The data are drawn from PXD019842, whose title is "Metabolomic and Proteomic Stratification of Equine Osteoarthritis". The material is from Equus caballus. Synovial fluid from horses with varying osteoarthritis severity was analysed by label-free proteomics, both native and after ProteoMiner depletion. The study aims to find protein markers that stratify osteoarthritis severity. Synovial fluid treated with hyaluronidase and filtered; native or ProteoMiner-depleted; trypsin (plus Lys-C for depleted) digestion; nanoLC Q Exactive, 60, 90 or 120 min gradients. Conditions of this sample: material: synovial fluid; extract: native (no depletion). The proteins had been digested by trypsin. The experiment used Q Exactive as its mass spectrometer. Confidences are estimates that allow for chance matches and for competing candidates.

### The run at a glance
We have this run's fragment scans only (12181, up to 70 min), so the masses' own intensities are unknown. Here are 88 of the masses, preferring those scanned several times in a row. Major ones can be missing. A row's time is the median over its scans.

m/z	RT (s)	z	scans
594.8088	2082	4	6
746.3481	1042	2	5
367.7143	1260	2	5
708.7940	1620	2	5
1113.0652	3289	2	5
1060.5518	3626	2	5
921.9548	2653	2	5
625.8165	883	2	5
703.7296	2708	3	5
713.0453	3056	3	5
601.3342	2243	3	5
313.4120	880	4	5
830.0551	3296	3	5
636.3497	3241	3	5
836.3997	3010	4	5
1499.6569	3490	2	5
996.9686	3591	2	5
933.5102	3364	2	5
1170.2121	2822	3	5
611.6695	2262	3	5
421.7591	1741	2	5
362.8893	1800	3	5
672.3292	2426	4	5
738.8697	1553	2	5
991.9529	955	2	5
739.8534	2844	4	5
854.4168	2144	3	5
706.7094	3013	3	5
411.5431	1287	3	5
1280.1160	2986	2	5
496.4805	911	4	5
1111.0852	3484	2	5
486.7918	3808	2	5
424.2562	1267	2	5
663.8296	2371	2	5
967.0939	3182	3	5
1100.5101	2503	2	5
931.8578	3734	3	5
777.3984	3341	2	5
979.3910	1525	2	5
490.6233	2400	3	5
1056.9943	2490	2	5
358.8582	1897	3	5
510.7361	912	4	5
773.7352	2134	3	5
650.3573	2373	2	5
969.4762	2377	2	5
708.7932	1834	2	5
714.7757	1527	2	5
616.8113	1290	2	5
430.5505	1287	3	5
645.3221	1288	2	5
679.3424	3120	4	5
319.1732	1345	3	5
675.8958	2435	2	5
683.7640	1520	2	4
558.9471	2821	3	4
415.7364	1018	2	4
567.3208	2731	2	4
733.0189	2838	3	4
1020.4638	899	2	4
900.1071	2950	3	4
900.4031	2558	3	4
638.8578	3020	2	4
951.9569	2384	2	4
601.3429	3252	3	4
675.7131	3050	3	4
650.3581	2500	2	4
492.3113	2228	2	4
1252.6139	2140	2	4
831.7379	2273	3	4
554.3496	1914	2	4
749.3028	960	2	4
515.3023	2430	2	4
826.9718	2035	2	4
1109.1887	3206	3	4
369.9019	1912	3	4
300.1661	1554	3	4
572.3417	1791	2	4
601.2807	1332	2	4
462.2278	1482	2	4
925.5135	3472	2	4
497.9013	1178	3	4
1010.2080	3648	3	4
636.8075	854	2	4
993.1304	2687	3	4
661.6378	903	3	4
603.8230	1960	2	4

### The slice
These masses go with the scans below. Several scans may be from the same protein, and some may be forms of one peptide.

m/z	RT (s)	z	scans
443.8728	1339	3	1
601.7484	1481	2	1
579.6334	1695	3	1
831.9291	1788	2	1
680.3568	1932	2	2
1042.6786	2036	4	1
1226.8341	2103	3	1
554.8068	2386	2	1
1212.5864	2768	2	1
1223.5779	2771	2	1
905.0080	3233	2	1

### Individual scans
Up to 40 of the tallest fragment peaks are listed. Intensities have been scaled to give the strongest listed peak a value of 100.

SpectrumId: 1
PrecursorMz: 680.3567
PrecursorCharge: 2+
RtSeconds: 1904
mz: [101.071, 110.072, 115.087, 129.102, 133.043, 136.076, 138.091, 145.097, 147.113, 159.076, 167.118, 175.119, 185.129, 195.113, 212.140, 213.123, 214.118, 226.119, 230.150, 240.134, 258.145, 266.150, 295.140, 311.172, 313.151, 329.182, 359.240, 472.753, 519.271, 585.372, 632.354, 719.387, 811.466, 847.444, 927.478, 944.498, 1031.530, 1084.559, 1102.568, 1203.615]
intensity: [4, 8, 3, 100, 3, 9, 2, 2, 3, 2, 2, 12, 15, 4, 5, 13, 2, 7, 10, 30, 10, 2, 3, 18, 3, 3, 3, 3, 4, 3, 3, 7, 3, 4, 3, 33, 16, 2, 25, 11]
Peaks accounted for: 101.071 -> immonium Q | 129.102 -> a1 | 133.043 -> immonium C(cam) | 159.076 -> int AS | 175.119 -> y1 | 185.129 -> int AL | 226.119 -> int PQ | 230.150 -> a2 | 240.134 -> b2-H2O | 258.145 -> b2 | 295.140 -> int SPQ-H2O | 311.172 -> b3-H2O | 313.151 -> int SPQ | 329.182 -> b3 | 359.240 -> y3 | 472.753 -> y8^2 | 519.271 -> y4 | 632.354 -> y5 | 719.387 -> y6 | 847.444 -> y7 | 927.478 -> y8-NH3 | 944.498 -> y8 | 1031.530 -> y9 | 1084.559 -> y10-H2O | 1102.568 -> y10 | 1203.615 -> y11
Ranked matches:
1) [+57.0215]-VTASPQSLC[+57.0215]ALR - 85%
From: Alpha-2-macroglobulin (A2M, F6RI47)

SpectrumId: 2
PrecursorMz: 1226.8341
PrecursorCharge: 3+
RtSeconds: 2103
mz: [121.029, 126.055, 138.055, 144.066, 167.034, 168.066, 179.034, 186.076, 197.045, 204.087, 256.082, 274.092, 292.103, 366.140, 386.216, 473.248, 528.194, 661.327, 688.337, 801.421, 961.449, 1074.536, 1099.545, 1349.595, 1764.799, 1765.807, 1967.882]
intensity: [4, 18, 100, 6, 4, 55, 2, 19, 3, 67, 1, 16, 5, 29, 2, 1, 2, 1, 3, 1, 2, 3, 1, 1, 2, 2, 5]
Peaks accounted for: 138.055 -> HexNAc fragment oxonium | 144.066 -> HexNAc fragment oxonium | 168.066 -> HexNAc-2H2O oxonium | 186.076 -> HexNAc-H2O oxonium | 204.087 -> HexNAc oxonium | 274.092 -> NeuAc-H2O oxonium | 292.103 -> NeuAc oxonium | 366.140 -> HexHexNAc oxonium | 386.216 -> y4 | 473.248 -> y5 | 528.194 -> Hex2HexNAc oxonium | 688.337 -> y8 | 801.421 -> y9 | 961.449 -> y10 | 1074.536 -> y11 | 1349.595 -> y13 | 1764.799 -> Y0 | 1765.807 -> Y0 iso1 | 1967.882 -> Y1
Ranked matches:
1) N[+1913.6770]STLC[+57.0215]DLC[+57.0215]IGSASGPGR - 90%
From: Serotransferrin (TF, P27425) (or a close relative)

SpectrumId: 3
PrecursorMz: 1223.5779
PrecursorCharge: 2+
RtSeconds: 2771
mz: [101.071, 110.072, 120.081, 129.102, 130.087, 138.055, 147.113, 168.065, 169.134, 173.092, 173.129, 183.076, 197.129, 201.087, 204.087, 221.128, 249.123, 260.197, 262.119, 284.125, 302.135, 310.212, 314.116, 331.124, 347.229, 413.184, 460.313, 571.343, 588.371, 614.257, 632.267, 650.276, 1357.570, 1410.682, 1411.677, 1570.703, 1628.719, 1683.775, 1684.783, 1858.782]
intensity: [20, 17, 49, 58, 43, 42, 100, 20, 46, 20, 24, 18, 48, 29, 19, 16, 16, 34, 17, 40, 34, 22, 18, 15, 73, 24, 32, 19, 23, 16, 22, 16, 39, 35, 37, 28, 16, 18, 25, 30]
Peaks accounted for: 101.071 -> immonium Q | 120.081 -> immonium F | 129.102 -> y1-H2O | 130.087 -> y1-NH3 | 147.113 -> y1 | 173.092 -> a2 | 183.076 -> b2-H2O | 201.087 -> b2 | 221.128 -> int TF-CO | 249.123 -> int TF | 260.197 -> y2 | 262.119 -> int FN | 284.125 -> b3-H2O | 302.135 -> b3 | 331.124 -> int SDQ | 347.229 -> y3 | 460.313 -> y4 | 571.343 -> y5-NH3 | 588.371 -> y5 | 632.267 -> b6-H2O | 650.276 -> b6 | 1357.570 -> b12 | 1410.682 -> y13 | 1411.677 -> y13 iso1 | 1570.703 -> y14 | 1683.775 -> y15 | 1684.783 -> y15 iso1 | 1858.782 -> b17
Ranked matches:
1) EATFNSLLC[+57.0215]PSDAEVSDQLSLK + a sodium ion in place of a proton (+21.982 Da) (site open) - 90%
From: Alpha-2-macroglobulin (A2M, F6RI47)

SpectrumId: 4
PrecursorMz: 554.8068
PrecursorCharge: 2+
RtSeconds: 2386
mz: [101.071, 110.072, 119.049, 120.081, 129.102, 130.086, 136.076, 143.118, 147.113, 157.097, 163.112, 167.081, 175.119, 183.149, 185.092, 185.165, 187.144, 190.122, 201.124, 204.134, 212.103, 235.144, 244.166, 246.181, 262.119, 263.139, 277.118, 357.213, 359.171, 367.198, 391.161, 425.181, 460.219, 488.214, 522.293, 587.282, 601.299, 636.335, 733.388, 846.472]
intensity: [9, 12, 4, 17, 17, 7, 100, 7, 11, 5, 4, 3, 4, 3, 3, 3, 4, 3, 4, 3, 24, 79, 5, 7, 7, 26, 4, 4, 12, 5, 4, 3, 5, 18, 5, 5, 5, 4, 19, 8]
Peaks accounted for: 120.081 -> immonium F | 129.102 -> y1-H2O | 130.086 -> y1-NH3 | 136.076 -> immonium Y | 147.113 -> y1 | 212.103 -> int PN | 235.144 -> a2 | 246.181 -> y2 | 262.119 -> int NF | 263.139 -> b2 | 277.118 -> int FE | 357.213 -> y3-H2O | 359.171 -> int PNF | 367.198 -> y6^2 | 391.161 -> int NFE | 488.214 -> int PNFE | 522.293 -> y4 | 587.282 -> int PNFEV | 636.335 -> y5 | 733.388 -> y6 | 846.472 -> y7
Ranked matches:
1) YVLPNFEVK - 99%
From: C4a anaphylatoxin (LOC100059239, A0A9L0R7H5)

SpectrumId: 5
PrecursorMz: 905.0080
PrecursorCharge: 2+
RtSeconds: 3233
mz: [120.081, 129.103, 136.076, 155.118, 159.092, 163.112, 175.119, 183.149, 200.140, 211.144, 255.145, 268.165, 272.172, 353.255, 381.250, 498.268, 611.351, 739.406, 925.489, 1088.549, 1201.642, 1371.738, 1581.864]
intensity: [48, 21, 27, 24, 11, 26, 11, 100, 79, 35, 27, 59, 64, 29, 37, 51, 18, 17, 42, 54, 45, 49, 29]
Peaks accounted for: 136.076 -> immonium Y | 159.092 -> immonium W | 175.119 -> y1 | 183.149 -> int IP-CO | 200.140 -> a2 | 211.144 -> int IP | 255.145 -> y2-NH3 | 268.165 -> int PIG | 272.172 -> y2 | 381.250 -> int IPIG | 498.268 -> y4 | 611.351 -> y5 | 739.406 -> y6 | 925.489 -> y7 | 1088.549 -> y8 | 1201.642 -> y9 | 1371.738 -> y11 | 1581.864 -> y13
Ranked matches:
1) NIPIGLLYWQLPEPR - 99%
From: Serotransferrin (TF, P27425)

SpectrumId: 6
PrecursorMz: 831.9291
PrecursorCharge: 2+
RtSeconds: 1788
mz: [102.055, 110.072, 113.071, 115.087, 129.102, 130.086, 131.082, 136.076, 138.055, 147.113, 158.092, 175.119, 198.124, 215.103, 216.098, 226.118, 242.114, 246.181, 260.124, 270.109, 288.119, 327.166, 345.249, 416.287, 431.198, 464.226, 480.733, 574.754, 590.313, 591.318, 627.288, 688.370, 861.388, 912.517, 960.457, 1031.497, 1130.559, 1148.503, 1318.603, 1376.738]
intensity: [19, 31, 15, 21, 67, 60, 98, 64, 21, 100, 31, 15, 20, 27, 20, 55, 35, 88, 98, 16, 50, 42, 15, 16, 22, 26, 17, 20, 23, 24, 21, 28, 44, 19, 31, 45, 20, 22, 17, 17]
Peaks accounted for: 102.055 -> immonium E | 110.072 -> immonium H | 129.102 -> y1-H2O | 130.086 -> y1-NH3 | 131.082 -> a1 | 136.076 -> immonium Y | 147.113 -> y1 | 198.124 -> int PQ-CO | 226.118 -> int PQ | 246.181 -> y2 | 260.124 -> a2 | 270.109 -> b2-H2O | 288.119 -> b2 | 327.166 -> int PQT | 345.249 -> y3 | 416.287 -> y4 | 464.226 -> int PQTH | 574.754 -> b9^2 | 627.288 -> int PQTHY | 688.370 -> y12^2 | 912.517 -> y8 | 1148.503 -> b9 | 1318.603 -> b11
Ranked matches:
1) [+57.0215]-TEPQTHYYAVAVVK - 65%
2) TE[+57.0215]PQTHYYAVAVVK - 10%
The doubt is over which residue is modified.
From: Serotransferrin (TF, P27425), if the peptide is right

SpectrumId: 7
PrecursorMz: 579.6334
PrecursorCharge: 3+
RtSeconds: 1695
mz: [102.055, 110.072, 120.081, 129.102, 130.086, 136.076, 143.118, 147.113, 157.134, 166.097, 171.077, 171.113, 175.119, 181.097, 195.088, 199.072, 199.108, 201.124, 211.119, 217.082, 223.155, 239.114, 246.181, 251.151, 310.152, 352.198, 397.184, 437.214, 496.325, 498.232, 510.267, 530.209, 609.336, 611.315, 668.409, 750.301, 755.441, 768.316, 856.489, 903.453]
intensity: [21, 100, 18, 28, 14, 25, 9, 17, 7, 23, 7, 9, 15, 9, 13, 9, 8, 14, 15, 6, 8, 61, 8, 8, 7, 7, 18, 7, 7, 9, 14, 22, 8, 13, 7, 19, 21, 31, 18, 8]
Peaks accounted for: 102.055 -> immonium E | 110.072 -> immonium H | 129.102 -> y1-H2O | 130.086 -> y1-NH3 | 147.113 -> y1 | 171.113 -> int TP-CO | 181.097 -> int TP-H2O | 199.072 -> int SE-H2O | 199.108 -> int TP | 211.119 -> a2 | 217.082 -> int SE | 223.155 -> int HI-CO | 239.114 -> b2 | 246.181 -> y2 | 251.151 -> int HI | 310.152 -> int ATH | 352.198 -> int THI | 397.184 -> int SATH | 437.214 -> b4 | 496.325 -> y4 | 530.209 -> int PTSED | 668.409 -> y6 | 750.301 -> b7-H2O | 755.441 -> y7 | 768.316 -> b7 | 856.489 -> y8
Ranked matches:
1) HTPTSEDLTSATHIVK - 99%
From: Alpha-2-macroglobulin (A2M, F6RI47)

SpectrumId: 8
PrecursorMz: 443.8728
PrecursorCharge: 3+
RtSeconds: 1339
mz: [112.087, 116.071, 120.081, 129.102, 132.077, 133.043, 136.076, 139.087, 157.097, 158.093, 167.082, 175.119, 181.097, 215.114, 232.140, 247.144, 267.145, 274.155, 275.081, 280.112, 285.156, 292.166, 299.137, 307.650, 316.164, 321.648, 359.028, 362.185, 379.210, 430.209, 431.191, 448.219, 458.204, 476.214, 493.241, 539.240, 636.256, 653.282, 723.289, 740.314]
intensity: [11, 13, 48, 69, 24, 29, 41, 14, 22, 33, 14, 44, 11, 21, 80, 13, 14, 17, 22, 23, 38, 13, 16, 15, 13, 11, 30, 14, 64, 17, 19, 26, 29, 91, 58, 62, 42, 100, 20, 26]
Peaks accounted for: 112.087 -> immonium R-NH3 | 120.081 -> immonium F | 133.043 -> immonium C(cam) | 136.076 -> immonium Y | 158.093 -> y1-NH3 | 175.119 -> y1 | 181.097 -> b3-H2O^2 | 215.114 -> y2-NH3 | 232.140 -> y2 | 274.155 -> b2-H2O | 275.081 -> int NC[+57.0215] | 292.166 -> b2 | 299.137 -> int SNP | 362.185 -> y3-NH3 | 379.210 -> y3 | 476.214 -> y8^2 | 493.241 -> b4 | 539.240 -> y4 | 636.256 -> y5-NH3 | 653.282 -> y5 | 723.289 -> y6-NH3 | 740.314 -> y6
Ranked matches:
1) KYSNPSNC[+57.0215]FGR - 99%
From: Alpha-2-macroglobulin (A2M, F6RI47)

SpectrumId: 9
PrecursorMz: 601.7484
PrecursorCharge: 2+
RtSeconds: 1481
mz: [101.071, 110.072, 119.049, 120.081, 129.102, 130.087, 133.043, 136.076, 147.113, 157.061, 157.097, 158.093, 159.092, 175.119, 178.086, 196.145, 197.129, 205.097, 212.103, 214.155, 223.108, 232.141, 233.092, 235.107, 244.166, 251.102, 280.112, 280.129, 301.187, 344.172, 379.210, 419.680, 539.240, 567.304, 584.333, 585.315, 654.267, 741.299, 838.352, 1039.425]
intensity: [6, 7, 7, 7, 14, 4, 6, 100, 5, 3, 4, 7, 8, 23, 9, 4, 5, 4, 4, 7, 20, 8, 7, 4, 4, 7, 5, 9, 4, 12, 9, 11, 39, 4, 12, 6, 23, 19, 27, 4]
Relative to scan 8, the neutral mass is about 127.11 Da lighter. The peaks in common include scan 8's y1, y2, y3 and y4.
Peaks accounted for: 120.081 -> immonium F | 133.043 -> immonium C(cam) | 136.076 -> immonium Y | 158.093 -> y1-NH3 | 175.119 -> y1 | 205.097 -> int FG | 212.103 -> int NP | 223.108 -> a2 | 232.141 -> y2 | 233.092 -> b2-H2O | 251.102 -> b2 | 379.210 -> y3 | 419.680 -> y7^2 | 539.240 -> y4 | 654.267 -> y5 | 741.299 -> y6 | 838.352 -> y7 | 1039.425 -> y9
Ranked matches:
1) YSNPSN[+0.9840]C[+57.0215]FGR - 99%
From: Alpha-2-macroglobulin (A2M, F6RI47)

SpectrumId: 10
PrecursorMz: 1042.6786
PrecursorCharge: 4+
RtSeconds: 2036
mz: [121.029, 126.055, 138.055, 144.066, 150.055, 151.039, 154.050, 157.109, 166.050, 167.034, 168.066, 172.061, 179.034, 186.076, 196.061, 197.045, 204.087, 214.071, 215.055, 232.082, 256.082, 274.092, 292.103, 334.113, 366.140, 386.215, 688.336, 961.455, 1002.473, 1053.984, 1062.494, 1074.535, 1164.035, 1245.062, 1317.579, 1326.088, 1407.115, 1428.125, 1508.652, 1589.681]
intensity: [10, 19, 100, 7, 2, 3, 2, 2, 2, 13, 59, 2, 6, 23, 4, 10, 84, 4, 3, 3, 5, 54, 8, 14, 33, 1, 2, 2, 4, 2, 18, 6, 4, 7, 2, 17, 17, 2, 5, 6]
Peaks accounted for: 138.055 -> HexNAc fragment oxonium | 144.066 -> HexNAc fragment oxonium | 157.109 -> y1-H2O | 168.066 -> HexNAc-2H2O oxonium | 186.076 -> HexNAc-H2O oxonium | 204.087 -> HexNAc oxonium | 274.092 -> NeuAc-H2O oxonium | 292.103 -> NeuAc oxonium | 366.140 -> HexHexNAc oxonium | 386.215 -> y4 | 688.336 -> y8 | 961.455 -> y10 | 1062.494 -> Y1^2 | 1074.535 -> y11 | 1164.035 -> Y2^2 | 1245.062 -> Y3^2 | 1326.088 -> Y4^2 | 1407.115 -> Y5^2
Ranked matches:
1) RN[+2245.7990]STLC[+57.0215]DLC[+57.0215]IGSASGPGR at M+1 - 90%
From: Serotransferrin (TF, P27425) (or a close relative)

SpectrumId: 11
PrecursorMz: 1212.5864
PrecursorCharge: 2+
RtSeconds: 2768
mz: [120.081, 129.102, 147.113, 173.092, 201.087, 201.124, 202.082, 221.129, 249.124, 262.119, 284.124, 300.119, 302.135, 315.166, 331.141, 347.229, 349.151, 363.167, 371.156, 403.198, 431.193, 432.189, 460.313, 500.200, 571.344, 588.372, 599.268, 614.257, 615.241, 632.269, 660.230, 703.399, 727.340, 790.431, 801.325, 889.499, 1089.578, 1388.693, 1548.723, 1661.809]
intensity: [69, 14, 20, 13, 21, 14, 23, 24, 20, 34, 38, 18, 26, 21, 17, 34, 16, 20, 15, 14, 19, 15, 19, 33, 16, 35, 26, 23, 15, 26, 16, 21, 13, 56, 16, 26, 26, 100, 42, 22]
Against scan 3, this peptide measures about 21.98 Da lighter. The peaks in common include scan 3's b2, b3, y1, y3, y4 and y5. Moved by the same mass: scan 3's y13 to 1388.693, y14 to 1548.723, y15 to 1661.809.
Peaks accounted for: 120.081 -> immonium F | 129.102 -> y1-H2O | 147.113 -> y1 | 173.092 -> a2 | 201.087 -> b2 | 201.124 -> int SL | 202.082 -> int NS | 221.129 -> int TF-CO | 249.124 -> int TF | 262.119 -> int FN | 284.124 -> b3-H2O | 300.119 -> int PSD | 302.135 -> b3 | 315.166 -> int NSL | 331.141 -> int FNS-H2O | 347.229 -> y3 | 349.151 -> int FNS | 363.167 -> int TFN | 371.156 -> int PSDA | 431.193 -> b4-H2O | 460.313 -> y4 | 500.200 -> int PSDAE | 571.344 -> y5-NH3 | 588.372 -> y5 | 599.268 -> int PSDAEV | 632.269 -> b6-H2O | 703.399 -> y6 | 790.431 -> y7 | 889.499 -> y8 | 1089.578 -> y10 | 1388.693 -> y13 | 1548.723 -> y14 | 1661.809 -> y15
Ranked matches:
1) EATFNSLLC[+57.0215]PSDAEVSDQLSLK - 99%
From: Alpha-2-macroglobulin (A2M, F6RI47)

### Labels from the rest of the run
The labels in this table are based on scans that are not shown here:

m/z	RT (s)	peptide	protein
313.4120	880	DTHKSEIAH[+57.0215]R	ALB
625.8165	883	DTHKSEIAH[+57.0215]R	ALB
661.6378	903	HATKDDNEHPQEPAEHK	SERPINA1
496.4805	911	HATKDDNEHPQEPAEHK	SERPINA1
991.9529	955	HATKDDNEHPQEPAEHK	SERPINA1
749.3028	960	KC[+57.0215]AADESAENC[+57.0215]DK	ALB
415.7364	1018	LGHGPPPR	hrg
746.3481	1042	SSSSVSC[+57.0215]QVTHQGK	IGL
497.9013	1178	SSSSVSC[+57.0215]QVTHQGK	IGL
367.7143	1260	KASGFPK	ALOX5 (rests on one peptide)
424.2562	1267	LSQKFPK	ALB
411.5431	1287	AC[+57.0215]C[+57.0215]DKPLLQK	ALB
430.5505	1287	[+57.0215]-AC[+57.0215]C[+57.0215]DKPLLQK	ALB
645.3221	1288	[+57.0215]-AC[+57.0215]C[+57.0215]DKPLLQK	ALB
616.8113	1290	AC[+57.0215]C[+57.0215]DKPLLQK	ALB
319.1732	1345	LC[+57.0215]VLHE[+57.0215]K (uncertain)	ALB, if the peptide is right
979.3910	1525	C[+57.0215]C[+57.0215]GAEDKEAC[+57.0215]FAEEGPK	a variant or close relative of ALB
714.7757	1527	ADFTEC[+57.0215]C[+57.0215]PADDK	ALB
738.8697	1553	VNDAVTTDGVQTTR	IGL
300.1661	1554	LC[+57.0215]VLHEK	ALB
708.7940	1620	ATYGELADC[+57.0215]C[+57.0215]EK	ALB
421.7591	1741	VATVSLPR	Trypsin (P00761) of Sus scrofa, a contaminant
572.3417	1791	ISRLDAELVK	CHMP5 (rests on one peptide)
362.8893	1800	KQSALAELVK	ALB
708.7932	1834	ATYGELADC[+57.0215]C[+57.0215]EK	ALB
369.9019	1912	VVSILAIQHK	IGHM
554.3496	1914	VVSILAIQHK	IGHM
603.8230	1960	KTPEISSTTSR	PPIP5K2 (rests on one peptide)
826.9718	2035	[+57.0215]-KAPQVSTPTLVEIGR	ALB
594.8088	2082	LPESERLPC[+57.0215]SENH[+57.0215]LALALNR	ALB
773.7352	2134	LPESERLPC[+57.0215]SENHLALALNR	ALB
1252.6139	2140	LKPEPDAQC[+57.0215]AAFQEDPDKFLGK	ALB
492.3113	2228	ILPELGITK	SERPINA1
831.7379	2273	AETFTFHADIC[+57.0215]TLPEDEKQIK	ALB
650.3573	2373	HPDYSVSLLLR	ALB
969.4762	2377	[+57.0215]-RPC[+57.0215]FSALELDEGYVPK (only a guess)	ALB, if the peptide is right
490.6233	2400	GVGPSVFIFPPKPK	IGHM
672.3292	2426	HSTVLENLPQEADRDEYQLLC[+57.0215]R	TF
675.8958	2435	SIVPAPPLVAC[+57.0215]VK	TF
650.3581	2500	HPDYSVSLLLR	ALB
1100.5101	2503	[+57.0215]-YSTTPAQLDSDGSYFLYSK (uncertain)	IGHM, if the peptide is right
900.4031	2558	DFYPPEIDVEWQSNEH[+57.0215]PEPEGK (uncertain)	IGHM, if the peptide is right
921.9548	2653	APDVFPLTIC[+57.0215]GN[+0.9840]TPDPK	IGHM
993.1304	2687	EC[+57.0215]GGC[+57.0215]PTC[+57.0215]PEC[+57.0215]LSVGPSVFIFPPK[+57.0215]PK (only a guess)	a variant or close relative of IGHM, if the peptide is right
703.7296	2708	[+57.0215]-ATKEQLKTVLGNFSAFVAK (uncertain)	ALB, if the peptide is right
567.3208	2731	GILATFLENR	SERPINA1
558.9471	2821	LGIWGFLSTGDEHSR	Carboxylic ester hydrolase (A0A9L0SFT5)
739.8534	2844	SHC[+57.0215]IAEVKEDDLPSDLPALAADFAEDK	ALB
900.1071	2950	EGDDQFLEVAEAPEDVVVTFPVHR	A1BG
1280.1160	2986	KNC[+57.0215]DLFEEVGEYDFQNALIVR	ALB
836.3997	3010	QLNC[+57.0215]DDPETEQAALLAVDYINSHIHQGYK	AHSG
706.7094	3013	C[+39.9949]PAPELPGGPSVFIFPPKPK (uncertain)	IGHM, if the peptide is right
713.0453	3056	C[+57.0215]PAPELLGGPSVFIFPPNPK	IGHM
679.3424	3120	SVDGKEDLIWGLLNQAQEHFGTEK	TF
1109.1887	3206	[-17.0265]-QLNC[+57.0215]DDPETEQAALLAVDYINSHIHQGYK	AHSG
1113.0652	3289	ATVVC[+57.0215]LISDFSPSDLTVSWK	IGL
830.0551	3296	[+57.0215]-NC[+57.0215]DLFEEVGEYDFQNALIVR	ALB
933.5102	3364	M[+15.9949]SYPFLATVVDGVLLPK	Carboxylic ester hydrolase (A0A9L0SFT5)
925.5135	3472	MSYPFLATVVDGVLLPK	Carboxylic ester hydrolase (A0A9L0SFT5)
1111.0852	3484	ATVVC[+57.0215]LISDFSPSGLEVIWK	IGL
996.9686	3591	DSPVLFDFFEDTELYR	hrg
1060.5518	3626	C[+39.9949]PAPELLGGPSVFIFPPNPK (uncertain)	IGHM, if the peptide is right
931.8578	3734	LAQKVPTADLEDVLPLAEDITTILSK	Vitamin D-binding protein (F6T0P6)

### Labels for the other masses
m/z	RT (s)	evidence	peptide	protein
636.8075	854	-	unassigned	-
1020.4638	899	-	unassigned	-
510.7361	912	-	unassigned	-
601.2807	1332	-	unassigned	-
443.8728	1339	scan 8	KYSNPSNC[+57.0215]FGR	A2M
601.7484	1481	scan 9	YSNPSN[+0.9840]C[+57.0215]FGR	A2M
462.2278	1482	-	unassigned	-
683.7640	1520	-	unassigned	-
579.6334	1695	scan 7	HTPTSEDLTSATHIVK	A2M
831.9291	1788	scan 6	[+57.0215]-TEPQTHYYAVAVVK (uncertain)	TF, if the peptide is right
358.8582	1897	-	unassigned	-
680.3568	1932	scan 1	[+57.0215]-VTASPQSLC[+57.0215]ALR	A2M
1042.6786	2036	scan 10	RN[+2245.7990]STLC[+57.0215]DLC[+57.0215]IGSASGPGR at M+1	TF (or a close relative)
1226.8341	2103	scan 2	N[+1913.6770]STLC[+57.0215]DLC[+57.0215]IGSASGPGR	TF (or a close relative)
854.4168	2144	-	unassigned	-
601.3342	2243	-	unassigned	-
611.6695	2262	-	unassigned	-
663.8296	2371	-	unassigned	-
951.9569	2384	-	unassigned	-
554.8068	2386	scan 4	YVLPNFEVK	C4a anaphylatoxin (A0A9L0R7H5)
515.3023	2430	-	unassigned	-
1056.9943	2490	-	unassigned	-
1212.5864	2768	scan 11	EATFNSLLC[+57.0215]PSDAEVSDQLSLK	A2M
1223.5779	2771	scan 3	EATFNSLLC[+57.0215]PSDAEVSDQLSLK with a sodium ion in place of a proton (+21.982 Da) (unlocalised)	A2M
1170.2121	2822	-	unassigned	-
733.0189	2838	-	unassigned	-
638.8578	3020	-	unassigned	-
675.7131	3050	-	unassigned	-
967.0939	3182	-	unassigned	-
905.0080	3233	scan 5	NIPIGLLYWQLPEPR	TF
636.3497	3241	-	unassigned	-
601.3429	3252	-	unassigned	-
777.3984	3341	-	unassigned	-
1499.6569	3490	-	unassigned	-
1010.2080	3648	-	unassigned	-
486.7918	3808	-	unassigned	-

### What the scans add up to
- Scans 1, 3, 7, 8, 9 and 11: 5 peptides of Alpha-2-macroglobulin (A2M, F6RI47). These scans cover residues 271-281, 587-598, 916-937 and 1224-1239 of its 1476 residues.
- Scans 2, 5 and 10: 3 peptides of Serotransferrin (TF, P27425). These scans cover residues 145-159 and 514-531 of its 706 residues. 2 of the peptides could also come from a close relative. Scan 6 may belong here too.